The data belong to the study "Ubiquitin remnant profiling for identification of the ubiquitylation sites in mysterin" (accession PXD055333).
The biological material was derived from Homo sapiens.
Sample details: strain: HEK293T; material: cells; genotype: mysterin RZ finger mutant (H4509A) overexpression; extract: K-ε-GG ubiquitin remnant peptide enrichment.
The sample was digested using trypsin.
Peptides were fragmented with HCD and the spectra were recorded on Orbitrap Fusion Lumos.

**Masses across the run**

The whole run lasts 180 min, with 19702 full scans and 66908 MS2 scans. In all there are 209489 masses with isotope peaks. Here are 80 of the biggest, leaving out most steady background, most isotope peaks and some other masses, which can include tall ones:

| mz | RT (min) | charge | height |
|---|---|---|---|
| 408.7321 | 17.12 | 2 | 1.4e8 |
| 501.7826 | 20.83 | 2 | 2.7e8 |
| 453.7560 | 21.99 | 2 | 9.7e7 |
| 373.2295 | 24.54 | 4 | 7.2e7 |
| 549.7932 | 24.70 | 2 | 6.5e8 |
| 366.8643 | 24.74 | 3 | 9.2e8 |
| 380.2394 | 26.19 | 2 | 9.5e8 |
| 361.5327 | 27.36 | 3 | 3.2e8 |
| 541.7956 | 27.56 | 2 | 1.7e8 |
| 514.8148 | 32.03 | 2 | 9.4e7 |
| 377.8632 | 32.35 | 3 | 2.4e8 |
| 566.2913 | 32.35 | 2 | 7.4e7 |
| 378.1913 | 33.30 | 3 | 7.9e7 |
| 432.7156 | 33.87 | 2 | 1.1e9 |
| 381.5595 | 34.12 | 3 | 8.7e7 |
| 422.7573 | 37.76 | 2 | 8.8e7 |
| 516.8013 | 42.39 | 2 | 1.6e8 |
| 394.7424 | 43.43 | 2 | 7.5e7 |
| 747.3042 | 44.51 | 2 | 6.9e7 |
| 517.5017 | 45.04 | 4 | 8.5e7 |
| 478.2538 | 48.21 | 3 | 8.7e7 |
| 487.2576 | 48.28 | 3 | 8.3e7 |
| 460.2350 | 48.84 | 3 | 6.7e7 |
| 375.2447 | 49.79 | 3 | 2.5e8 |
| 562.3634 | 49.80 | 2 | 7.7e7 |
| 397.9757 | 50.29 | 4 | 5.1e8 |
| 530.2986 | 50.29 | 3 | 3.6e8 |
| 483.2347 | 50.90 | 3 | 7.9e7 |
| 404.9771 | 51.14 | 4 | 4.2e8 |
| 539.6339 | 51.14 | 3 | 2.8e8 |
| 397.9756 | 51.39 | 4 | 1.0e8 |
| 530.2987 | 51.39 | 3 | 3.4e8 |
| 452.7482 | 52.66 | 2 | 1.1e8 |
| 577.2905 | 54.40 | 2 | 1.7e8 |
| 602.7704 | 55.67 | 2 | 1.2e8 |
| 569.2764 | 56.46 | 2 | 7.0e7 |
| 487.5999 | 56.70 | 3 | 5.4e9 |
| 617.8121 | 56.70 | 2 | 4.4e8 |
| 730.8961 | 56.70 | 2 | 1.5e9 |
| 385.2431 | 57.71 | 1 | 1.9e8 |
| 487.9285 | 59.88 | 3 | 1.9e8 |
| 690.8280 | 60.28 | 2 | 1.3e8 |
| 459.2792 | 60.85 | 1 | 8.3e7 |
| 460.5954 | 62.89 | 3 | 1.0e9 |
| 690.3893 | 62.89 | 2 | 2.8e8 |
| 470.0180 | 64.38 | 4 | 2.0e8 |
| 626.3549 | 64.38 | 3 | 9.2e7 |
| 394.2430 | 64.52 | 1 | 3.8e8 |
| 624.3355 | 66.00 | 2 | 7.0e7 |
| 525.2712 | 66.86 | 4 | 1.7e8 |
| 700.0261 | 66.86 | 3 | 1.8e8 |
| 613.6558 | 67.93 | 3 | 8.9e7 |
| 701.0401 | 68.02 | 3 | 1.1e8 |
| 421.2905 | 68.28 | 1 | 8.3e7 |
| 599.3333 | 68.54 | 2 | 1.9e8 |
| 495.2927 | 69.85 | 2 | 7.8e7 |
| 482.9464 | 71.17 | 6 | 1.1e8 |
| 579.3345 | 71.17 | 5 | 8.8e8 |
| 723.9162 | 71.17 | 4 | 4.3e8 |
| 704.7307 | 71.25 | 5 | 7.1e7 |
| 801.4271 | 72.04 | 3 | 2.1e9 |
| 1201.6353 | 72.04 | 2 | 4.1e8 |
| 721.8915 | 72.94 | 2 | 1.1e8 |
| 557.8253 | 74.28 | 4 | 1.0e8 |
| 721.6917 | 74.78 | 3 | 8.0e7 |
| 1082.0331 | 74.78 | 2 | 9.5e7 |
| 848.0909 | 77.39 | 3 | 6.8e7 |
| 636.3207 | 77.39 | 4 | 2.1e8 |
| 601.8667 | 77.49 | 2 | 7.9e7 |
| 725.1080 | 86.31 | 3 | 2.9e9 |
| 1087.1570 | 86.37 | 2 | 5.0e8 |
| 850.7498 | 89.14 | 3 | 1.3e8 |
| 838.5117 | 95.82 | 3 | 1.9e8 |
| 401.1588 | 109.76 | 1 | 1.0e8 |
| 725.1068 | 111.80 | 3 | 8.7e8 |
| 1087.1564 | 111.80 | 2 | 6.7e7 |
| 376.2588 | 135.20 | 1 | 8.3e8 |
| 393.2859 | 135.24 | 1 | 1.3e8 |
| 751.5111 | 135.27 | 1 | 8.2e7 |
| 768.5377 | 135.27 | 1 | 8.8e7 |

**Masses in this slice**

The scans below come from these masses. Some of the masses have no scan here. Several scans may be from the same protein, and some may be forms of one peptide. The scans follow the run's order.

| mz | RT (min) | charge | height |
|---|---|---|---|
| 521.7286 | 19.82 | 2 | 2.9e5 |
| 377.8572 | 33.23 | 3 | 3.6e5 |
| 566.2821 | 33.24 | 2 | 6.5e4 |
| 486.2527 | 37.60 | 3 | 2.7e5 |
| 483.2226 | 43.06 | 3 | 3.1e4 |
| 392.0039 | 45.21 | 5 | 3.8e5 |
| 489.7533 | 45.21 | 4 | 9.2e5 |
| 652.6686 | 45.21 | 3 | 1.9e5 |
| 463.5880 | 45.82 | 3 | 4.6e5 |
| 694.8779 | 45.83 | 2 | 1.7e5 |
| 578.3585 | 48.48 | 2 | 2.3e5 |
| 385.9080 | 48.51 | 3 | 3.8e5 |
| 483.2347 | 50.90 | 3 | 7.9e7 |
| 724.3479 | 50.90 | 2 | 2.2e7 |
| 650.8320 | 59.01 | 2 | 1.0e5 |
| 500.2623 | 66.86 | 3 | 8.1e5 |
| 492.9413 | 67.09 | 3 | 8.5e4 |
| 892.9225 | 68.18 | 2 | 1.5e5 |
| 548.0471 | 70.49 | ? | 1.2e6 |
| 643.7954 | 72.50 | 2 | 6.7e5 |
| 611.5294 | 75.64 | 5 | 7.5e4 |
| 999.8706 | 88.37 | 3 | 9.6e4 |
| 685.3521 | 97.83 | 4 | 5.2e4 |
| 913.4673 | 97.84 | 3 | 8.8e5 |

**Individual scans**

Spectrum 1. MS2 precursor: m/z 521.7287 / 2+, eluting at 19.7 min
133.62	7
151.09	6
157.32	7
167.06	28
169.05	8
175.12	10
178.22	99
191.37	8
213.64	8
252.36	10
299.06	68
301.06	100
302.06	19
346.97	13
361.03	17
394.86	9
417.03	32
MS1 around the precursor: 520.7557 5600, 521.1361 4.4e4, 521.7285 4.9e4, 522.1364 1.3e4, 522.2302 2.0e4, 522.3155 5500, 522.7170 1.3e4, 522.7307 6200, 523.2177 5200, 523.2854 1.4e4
Plausible peptides: none found

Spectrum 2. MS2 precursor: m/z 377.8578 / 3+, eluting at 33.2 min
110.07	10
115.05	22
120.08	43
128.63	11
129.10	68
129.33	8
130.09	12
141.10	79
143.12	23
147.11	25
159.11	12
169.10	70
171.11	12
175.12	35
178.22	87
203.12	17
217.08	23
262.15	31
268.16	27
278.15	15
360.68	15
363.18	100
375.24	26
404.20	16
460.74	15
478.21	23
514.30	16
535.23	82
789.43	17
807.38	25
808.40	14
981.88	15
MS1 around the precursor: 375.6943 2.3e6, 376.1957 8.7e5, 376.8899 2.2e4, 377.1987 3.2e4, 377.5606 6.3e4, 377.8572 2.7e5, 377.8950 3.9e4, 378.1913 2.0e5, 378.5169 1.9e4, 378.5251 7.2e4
Plausible peptides: {"PAVSK(+114.04)GDGMR": "high"}
Protein: AP-2 complex subunit alpha-2 (AP2A2, O94973) (or a close relative)
Explained peaks: 363.18 = y3 | 535.23 = y5 | 141.10 = a2 | 169.10 = b2 | 175.12 = y1 | 268.16 = b3 | 478.21 = y4 | 143.12 = int(AV-CO) | 808.40 = b8-H2O | 171.11 = int(AV)

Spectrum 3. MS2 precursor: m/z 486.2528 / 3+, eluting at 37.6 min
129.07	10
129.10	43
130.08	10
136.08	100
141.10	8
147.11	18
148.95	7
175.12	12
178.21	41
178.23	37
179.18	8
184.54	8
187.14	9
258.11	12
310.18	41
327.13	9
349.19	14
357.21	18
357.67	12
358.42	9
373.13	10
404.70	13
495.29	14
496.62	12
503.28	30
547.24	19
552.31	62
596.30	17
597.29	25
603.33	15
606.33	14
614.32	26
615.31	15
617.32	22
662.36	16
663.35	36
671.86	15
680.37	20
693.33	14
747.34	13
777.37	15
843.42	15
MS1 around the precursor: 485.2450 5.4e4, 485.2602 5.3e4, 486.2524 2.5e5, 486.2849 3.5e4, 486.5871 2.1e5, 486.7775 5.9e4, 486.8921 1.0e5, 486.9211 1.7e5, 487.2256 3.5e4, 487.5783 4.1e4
Plausible peptides: {"KLDEQYQK(+114.04)YK": "high"}
Protein: Prefoldin subunit 3 (VBP1, P61758)
Explained peaks: 136.08 = Y immonium | 552.31 = y3 | 129.10 = y1-H2O | 310.18 = y2 | 663.35 = y4-NH3 | 614.32 = b5 | 597.29 = b5-NH3 | 680.37 = y4 | 147.11 = y1 | 357.21 = b3 | 596.30 = b5-H2O | 662.36 = y4-H2O | 777.37 = b6 | 258.11 = int(EQ) | 373.13 = int(DEQ) | 130.08 = y1-NH3

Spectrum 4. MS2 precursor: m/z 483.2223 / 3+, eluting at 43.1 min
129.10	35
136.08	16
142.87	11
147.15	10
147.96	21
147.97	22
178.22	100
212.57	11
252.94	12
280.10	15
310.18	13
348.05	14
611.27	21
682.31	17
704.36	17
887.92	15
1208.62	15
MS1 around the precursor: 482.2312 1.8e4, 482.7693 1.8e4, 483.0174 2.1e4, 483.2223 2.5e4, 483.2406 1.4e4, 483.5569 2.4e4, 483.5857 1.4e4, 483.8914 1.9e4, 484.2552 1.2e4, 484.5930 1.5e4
Plausible peptides: {"MSYK(+114.04)AAAGEDYK": "fairly high"}
Protein: Tryptophan--tRNA ligase, cytoplasmic (WARS1, P23381)
Explained peaks: 129.10 = y1-H2O | 611.27 = y5 | 682.31 = y6 | 136.08 = Y immonium | 310.18 = y2

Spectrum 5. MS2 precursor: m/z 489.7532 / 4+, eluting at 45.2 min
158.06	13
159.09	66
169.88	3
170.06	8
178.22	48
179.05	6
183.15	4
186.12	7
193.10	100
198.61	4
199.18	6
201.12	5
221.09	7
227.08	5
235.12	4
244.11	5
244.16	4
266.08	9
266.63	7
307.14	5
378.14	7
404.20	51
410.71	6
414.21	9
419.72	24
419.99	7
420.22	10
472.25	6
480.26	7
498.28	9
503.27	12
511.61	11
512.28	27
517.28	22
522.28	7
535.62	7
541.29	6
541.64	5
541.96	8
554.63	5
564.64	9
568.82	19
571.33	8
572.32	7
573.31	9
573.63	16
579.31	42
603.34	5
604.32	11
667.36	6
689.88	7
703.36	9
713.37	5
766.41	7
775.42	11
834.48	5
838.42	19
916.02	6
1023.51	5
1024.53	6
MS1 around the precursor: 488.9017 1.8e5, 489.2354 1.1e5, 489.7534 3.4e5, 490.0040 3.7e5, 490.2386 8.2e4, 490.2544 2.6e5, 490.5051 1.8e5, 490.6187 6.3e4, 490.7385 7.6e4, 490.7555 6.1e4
Plausible peptides: {"GYWGNK(+114.04)IGKPHTVPC(+57.02)K": "high"}
Protein: Small ribosomal subunit protein uS5 (RPS2, P15880)
Explained peaks: 193.10 = a2 | 159.09 = W immonium | 404.20 = y3 | 579.31 = y14^3 | 512.28 = y9^2 | 419.72 = y7^2 | 517.28 = y13^3 | 838.42 = y7 | 568.82 = y10^2 | 503.27 = y4 | 775.42 = y13^2 | 604.32 = y5 | 498.28 = y12^3 | 414.21 = int(GNK(+114.04)) | 689.88 = y11^2 | 221.09 = b2 | 186.12 = int(GK) | 766.41 = y13-H2O^2 | 410.71 = y7-H2O^2 | 244.11 = int(WG) | 201.12 = int(TV) | 307.14 = y2 | 235.12 = int(PH)

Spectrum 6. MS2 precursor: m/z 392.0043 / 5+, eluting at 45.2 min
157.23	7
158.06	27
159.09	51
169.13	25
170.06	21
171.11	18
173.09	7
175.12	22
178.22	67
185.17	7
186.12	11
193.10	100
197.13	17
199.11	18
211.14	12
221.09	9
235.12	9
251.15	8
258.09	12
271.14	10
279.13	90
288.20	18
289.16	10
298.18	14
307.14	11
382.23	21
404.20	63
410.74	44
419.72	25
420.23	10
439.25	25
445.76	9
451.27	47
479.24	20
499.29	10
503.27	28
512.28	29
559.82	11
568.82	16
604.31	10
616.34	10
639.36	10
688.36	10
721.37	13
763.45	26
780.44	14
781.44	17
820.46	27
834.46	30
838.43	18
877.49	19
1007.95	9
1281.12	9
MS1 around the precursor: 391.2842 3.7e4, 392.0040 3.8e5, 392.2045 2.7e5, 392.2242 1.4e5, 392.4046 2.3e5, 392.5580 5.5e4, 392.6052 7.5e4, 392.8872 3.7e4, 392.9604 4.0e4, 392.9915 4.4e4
The same neutral mass as scan 5, at another charge and at about the same time. Shared peaks include scan 5's y2, y3, y4, y5, y7, y7^2, y9^2 and y10^2.
Plausible peptides: {"GYWGNK(+114.04)IGKPHTVPC(+57.02)K": "high"}
Protein: Small ribosomal subunit protein uS5 (RPS2, P15880)
Explained peaks: 193.10 = a2 | 404.20 = y3 | 159.09 = W immonium | 512.28 = y9^2 | 503.27 = y4 | 419.72 = y7^2 | 838.43 = y7 | 568.82 = y10^2 | 298.18 = int(TVP) | 307.14 = y2 | 559.82 = y10-H2O^2 | 604.31 = y5 | 221.09 = b2

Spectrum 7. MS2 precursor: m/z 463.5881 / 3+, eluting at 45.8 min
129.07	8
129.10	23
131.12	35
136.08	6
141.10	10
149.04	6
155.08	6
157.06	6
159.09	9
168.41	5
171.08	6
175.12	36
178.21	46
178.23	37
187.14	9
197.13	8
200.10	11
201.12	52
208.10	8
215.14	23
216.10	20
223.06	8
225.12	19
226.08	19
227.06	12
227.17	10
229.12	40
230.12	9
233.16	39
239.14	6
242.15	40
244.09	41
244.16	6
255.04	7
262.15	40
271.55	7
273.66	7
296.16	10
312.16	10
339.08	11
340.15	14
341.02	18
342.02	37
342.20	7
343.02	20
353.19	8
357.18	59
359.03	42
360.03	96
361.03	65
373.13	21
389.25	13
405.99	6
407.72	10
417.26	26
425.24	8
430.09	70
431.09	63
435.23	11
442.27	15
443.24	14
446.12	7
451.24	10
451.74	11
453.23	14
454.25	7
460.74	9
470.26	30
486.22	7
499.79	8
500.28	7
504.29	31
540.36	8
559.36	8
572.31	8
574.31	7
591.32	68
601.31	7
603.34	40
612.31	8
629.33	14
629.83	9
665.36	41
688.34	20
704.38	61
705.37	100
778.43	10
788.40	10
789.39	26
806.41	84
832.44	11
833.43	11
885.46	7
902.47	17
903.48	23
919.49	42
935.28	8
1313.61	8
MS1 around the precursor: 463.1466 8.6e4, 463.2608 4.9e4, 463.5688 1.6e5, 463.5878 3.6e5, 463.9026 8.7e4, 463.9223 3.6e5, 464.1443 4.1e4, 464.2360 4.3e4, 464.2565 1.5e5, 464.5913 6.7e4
Plausible peptides: {"LQDILTNSK(+114.04)SR": "high"}
Protein: GRIP1-associated protein 1 (GRIPAP1, Q4V328)
Explained peaks: 705.37 = y5 | 806.41 = y6 | 591.32 = y4 | 357.18 = b3 | 919.49 = y7 | 262.15 = y2 | 242.15 = b2 | 175.12 = y1 | 504.29 = y3 | 470.26 = b4 | 789.39 = y6-NH3 | 688.34 = y5-NH3 | 225.12 = b2-NH3 | 902.47 = y7-NH3 | 442.27 = a4 | 340.15 = b3-NH3 | 629.33 = y10-H2O^2 | 453.23 = b4-NH3 | 451.74 = y7-NH3^2 | 451.24 = y7-H2O^2 | 788.40 = y6-H2O | 296.16 = y4^2 | 629.83 = y10-NH3^2 | 353.19 = y5^2 | 885.46 = b8 | 574.31 = y9^2

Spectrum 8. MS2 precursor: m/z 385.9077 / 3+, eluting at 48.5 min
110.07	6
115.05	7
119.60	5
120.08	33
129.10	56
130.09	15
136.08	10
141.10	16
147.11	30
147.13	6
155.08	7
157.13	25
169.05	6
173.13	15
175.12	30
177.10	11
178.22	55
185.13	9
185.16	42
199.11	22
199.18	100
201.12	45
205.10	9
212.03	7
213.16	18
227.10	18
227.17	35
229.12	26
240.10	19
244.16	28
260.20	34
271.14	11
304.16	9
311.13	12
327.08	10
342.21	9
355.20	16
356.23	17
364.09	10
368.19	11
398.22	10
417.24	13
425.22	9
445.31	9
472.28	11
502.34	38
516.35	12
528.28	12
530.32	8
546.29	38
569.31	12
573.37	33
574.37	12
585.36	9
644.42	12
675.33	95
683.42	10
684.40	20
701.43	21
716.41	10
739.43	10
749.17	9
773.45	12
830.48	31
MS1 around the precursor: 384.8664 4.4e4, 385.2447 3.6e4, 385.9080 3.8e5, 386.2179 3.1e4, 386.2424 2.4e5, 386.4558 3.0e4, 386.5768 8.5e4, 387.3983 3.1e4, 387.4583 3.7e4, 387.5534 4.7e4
Plausible peptides: {"LLVEQAK(+114.04)LK": "high"}
Protein: Dual E2 ubiquitin-conjugating enzyme/E3 ubiquitin-protein ligase BIRC6 (BIRC6, Q9NR09)
Explained peaks: 199.18 = a2 | 129.10 = y1-H2O | 502.34 = y3 | 227.17 = b2 | 260.20 = y2 | 573.37 = y4 | 830.48 = y6 | 147.11 = y1 | 701.43 = y5 | 684.40 = y5-NH3 | 130.09 = y1-NH3

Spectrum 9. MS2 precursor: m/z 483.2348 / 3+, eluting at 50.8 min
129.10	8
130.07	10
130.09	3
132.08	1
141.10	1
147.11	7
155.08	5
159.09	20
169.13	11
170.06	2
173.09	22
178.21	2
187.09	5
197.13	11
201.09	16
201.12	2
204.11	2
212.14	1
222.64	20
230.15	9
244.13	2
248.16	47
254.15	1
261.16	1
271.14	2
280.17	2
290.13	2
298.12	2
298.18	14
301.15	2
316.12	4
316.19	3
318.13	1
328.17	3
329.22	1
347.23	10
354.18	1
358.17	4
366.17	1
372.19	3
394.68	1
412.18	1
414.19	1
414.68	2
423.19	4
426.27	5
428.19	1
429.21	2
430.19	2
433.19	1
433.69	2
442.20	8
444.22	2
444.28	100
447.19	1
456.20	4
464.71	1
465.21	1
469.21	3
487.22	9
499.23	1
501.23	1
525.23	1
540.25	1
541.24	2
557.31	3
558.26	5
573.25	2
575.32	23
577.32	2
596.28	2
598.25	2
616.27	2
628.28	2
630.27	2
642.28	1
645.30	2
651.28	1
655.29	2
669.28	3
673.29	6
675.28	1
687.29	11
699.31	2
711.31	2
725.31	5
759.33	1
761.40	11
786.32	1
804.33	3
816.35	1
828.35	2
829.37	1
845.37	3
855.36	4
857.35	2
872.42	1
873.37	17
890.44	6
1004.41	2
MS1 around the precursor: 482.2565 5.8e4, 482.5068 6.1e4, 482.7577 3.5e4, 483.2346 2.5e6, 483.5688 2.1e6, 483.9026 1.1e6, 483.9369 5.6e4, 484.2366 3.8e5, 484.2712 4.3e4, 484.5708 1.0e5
Plausible peptides: {"AEDK(+114.04)EWMPVTK": "high"}
Protein: Small ribosomal subunit protein uS5 (RPS2, P15880)
Explained peaks: 444.28 = y4 | 248.16 = y2 | 575.32 = y5 | 173.09 = a2 | 222.64 = y4^2 | 159.09 = W immonium | 873.37 = b6 | 201.09 = b2 | 298.18 = int(PVT) | 197.13 = int(PV) | 687.29 = b5 | 761.40 = y6 | 169.13 = int(PV-CO) | 347.23 = y3 | 230.15 = y2-H2O | 487.22 = int(EDK(+114.04)) | 129.10 = y1-H2O | 147.11 = y1 | 673.29 = int(DK(+114.04)EW) | 890.44 = y7 | 426.27 = y4-H2O | 358.17 = int(DK(+114.04)) | 316.12 = b3 | 855.36 = b6-H2O | 469.21 = int(EDK(+114.04)-H2O) | 328.17 = int(MPV) | 372.19 = int(K(+114.04)E) | 669.28 = b5-H2O | 845.37 = a6 | 557.31 = y5-H2O | 130.09 = y1-NH3 | 290.13 = int(WM-CO) | 201.12 = int(VT) | 280.17 = int(PVT-H2O) | 429.21 = int(MPVT) | 1004.41 = b7 | 329.22 = y3-H2O | 318.13 = int(WM) | 354.18 = int(K(+114.04)E-H2O) | 428.19 = b6-H2O^2

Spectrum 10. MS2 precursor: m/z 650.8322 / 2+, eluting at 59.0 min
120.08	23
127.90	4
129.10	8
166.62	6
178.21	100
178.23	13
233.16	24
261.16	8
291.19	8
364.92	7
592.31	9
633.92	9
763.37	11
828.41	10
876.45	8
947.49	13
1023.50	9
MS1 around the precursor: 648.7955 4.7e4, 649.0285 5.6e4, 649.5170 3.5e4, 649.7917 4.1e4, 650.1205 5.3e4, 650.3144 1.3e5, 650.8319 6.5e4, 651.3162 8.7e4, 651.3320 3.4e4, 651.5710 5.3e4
Plausible peptides: {"(-17.03)-QK(+114.04)ALVEQMEK": "fairly high"}
Protein: Dual E2 ubiquitin-conjugating enzyme/E3 ubiquitin-protein ligase BIRC6 (BIRC6, Q9NR09)
Explained peaks: 947.49 = y8 | 763.37 = y6 | 876.45 = y7 | 129.10 = y1-H2O

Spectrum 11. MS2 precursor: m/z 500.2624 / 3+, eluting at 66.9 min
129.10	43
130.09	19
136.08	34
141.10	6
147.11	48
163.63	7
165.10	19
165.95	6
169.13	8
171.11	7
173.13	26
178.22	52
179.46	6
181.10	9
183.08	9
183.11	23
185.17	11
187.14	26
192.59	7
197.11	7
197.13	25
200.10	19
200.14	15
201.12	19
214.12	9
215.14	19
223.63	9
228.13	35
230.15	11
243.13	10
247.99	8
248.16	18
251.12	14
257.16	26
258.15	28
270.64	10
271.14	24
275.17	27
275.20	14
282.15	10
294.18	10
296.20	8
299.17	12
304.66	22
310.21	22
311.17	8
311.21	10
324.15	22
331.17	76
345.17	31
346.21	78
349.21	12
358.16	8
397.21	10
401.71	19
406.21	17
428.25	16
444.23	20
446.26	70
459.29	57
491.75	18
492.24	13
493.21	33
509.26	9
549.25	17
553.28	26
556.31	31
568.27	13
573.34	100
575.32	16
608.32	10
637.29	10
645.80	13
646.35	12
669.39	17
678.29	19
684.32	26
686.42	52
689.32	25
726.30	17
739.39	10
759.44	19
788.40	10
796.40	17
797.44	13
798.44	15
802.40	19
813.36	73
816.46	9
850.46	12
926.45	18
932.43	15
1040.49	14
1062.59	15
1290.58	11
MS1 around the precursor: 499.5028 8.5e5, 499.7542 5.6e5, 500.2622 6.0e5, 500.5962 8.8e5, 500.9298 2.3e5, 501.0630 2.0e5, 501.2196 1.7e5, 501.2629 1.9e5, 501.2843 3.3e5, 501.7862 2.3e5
Plausible peptides: {"YK(+114.04)FMELNLAQK": "high"}
Protein: Prefoldin subunit 3 (VBP1, P61758)
Explained peaks: 573.34 = y5 | 346.21 = y3 | 813.36 = b5 | 459.29 = y4 | 686.42 = y6 | 147.11 = y1 | 129.10 = y1-H2O | 136.08 = Y immonium | 556.31 = y5-NH3 | 258.15 = y2-NH3 | 275.17 = y2 | 257.16 = y2-H2O | 684.32 = b4 | 553.28 = b3 | 130.09 = y1-NH3 | 926.45 = b6 | 669.39 = y6-NH3 | 406.21 = b2 | 798.44 = y7-NH3 | 1040.49 = b7 | 299.17 = int(NLA) | 230.15 = y4^2

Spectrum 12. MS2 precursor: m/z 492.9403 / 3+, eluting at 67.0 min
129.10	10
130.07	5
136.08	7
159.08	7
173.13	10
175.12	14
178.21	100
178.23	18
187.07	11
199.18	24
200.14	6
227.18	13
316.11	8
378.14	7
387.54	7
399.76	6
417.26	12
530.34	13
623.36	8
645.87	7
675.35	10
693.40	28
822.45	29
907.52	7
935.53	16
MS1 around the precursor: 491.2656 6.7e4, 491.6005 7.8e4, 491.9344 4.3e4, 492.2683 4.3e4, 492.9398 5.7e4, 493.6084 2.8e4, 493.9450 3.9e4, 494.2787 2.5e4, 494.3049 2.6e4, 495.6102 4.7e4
Plausible peptides: {"LLGEEIEYLK(+114.04)R": "high"}
Protein: Outer kinetochore KNL1 complex subunit KNL1 (KNL1, Q8NG31)
Explained peaks: 822.45 = y5 | 693.40 = y4 | 199.18 = a2 | 935.53 = y6 | 175.12 = y1 | 227.18 = b2 | 530.34 = y3 | 417.26 = y2 | 187.07 = int(GE) | 136.08 = Y immonium | 159.08 = int(GE-CO)

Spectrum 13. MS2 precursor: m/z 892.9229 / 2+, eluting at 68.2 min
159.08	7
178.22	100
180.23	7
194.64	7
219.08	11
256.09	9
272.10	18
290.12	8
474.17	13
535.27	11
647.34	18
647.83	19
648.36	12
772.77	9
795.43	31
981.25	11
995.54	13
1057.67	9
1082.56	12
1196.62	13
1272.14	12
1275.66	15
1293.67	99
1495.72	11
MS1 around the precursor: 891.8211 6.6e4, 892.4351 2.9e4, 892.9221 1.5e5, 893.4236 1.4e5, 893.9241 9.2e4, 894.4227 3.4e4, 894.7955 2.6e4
Plausible peptides: {"MSASDPNSSIFLTDTAK": "high"}
Protein: Tryptophan--tRNA ligase, cytoplasmic (WARS1, P23381)
Explained peaks: 1293.67 = y12 | 795.43 = y7 | 647.83 = y12^2 13C | 647.34 = y12^2 | 272.10 = b3-H2O | 1275.66 = y12-H2O | 474.17 = b5-H2O | 995.54 = y9 | 1196.62 = y11 | 648.36 = y6 | 1082.56 = y10 | 535.27 = y5 | 1495.72 = y14 | 219.08 = b2 | 290.12 = b3 | 159.08 = int(SA)

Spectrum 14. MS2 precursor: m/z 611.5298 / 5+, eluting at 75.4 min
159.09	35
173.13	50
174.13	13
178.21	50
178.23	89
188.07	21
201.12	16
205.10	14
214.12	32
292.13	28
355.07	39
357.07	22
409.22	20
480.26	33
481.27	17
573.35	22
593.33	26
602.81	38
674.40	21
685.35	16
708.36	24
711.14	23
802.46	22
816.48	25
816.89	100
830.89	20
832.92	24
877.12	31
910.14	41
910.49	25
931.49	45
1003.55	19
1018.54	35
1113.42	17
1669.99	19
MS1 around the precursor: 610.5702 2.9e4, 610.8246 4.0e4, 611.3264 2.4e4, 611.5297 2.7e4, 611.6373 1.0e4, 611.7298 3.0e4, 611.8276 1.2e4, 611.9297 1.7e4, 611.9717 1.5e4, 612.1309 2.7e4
Plausible peptides: {"VNLVSGHVK(+114.04)TQLIAHDKEVYDIAFSR": "low", "VNLVSGHVKTQLIAHDK(+114.04)EVYDIAFSR": "very low"}
Protein: DDB1- and CUL4-associated factor 7 (DCAF7, P61962), if the peptide is right
Explained peaks for the first candidate: 931.49 = b24^3 | 1018.54 = prec^3 | 480.26 = y4 | 214.12 = b2 | 593.33 = y5 | 708.36 = y6 | 409.22 = y3

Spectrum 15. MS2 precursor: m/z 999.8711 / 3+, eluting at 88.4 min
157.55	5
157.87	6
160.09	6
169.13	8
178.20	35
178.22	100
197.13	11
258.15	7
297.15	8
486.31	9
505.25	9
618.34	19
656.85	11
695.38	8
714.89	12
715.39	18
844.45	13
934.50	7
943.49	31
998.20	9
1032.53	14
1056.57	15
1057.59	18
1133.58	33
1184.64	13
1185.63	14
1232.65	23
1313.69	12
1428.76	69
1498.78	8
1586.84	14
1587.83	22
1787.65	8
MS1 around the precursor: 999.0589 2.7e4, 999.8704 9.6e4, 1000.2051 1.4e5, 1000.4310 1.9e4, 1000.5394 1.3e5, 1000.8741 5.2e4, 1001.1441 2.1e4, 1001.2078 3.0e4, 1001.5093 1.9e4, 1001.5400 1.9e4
Plausible peptides: {"LPMLYPEVIQQVSAPVVTSTTQEK(+114.04)PK": "fairly high"}
Protein: Dual E2 ubiquitin-conjugating enzyme/E3 ubiquitin-protein ligase BIRC6 (BIRC6, Q9NR09)
Explained peaks: 1428.76 = y12 | 1133.58 = y9 | 943.49 = b8 | 1232.65 = y10 | 1587.83 = y14 13C | 618.34 = b5 | 715.39 = b6 | 1056.57 = b9 | 1586.84 = y14 | 1032.53 = y8 | 1184.64 = b10 | 844.45 = y6 | 1313.69 = y11-H2O | 714.89 = y12^2 | 197.13 = int(PV) | 486.31 = y3 | 505.25 = int(PMLY) | 169.13 = int(PV-CO) | 1498.78 = b13

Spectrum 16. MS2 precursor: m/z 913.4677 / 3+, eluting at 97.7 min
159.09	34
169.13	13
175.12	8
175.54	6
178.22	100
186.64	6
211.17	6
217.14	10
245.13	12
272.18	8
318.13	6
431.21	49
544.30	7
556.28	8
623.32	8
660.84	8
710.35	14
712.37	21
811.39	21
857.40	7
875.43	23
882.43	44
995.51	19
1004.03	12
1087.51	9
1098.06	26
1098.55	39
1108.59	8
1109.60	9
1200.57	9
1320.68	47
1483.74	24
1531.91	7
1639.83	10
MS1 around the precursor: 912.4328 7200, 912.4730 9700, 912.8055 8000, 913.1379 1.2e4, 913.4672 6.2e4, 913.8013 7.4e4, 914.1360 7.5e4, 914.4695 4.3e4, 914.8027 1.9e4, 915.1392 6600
Plausible peptides: {"LMWIPDTK(+114.04)GVYPDLLATSGDYLR": "high"}
Protein: DDB1- and CUL4-associated factor 7 (DCAF7, P61962)
Explained peaks: 431.21 = b3 | 1320.68 = y12 | 882.43 = y8 | 159.09 = W immonium | 1098.06 = y19^2 | 1483.74 = y13 | 811.39 = y7 | 712.37 = int(PDTK(+114.04)GV) | 995.51 = y9 | 710.35 = y6 | 245.13 = b2 | 217.14 = a2 | 1639.83 = y15 | 1109.60 = y10 13C | 660.84 = y12^2 | 175.12 = y1 | 1108.59 = y10 | 623.32 = y5 | 544.30 = b4

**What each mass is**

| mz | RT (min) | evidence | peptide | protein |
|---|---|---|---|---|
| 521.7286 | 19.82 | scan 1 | not assigned | - |
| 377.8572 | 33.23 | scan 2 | PAVSK(+114.04)GDGMR | AP2A2 (or a close relative) |
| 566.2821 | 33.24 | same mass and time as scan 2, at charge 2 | PAVSK(+114.04)GDGMR | AP2A2 (or a close relative) |
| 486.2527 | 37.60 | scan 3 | KLDEQYQK(+114.04)YK | VBP1 |
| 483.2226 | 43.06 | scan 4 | MSYK(+114.04)AAAGEDYK | WARS1 |
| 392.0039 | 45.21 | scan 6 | GYWGNK(+114.04)IGKPHTVPC(+57.02)K | RPS2 |
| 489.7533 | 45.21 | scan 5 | GYWGNK(+114.04)IGKPHTVPC(+57.02)K | RPS2 |
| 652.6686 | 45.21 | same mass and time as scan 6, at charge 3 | GYWGNK(+114.04)IGKPHTVPC(+57.02)K | RPS2 |
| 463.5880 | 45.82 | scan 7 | LQDILTNSK(+114.04)SR | GRIPAP1 |
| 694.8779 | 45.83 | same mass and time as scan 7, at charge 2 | LQDILTNSK(+114.04)SR | GRIPAP1 |
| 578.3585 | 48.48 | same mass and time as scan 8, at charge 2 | LLVEQAK(+114.04)LK | BIRC6 |
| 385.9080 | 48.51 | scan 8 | LLVEQAK(+114.04)LK | BIRC6 |
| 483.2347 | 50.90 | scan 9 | AEDK(+114.04)EWMPVTK | RPS2 |
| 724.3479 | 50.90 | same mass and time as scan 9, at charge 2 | AEDK(+114.04)EWMPVTK | RPS2 |
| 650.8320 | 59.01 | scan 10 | (-17.03)-QK(+114.04)ALVEQMEK | BIRC6 |
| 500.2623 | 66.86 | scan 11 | YK(+114.04)FMELNLAQK | VBP1 |
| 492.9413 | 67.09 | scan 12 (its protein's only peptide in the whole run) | LLGEEIEYLK(+114.04)R | KNL1 (rests on one peptide) |
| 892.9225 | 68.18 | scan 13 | MSASDPNSSIFLTDTAK | WARS1 |
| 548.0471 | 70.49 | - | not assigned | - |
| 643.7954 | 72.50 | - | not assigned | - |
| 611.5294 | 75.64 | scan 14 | VNLVSGHVK(+114.04)TQLIAHDKEVYDIAFSR (only a guess) | DCAF7, if the peptide is right |
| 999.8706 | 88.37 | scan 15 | LPMLYPEVIQQVSAPVVTSTTQEK(+114.04)PK | BIRC6 |
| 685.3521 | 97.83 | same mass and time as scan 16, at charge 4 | LMWIPDTK(+114.04)GVYPDLLATSGDYLR | DCAF7 |
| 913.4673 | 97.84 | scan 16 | LMWIPDTK(+114.04)GVYPDLLATSGDYLR | DCAF7 |

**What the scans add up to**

- Scans 3 and 11: 2 peptides of Prefoldin subunit 3 (VBP1, P61758). These scans cover residues 52-70 of its 197 residues.
- Scans 4 and 13: 2 peptides of Tryptophan--tRNA ligase, cytoplasmic (WARS1, P23381). These scans cover residues 48-59 and 350-366 of its 471 residues.
- Scans 5, 6 and 9: 2 peptides of Small ribosomal subunit protein uS5 (RPS2, P15880). These scans cover residues 55-65 and 168-183 of its 293 residues.
- Scans 8, 10 and 15: 3 peptides of Dual E2 ubiquitin-conjugating enzyme/E3 ubiquitin-protein ligase BIRC6 (BIRC6, Q9NR09). These scans cover residues 2249-2258, 2271-2279 and 4087-4112 of its 4857 residues.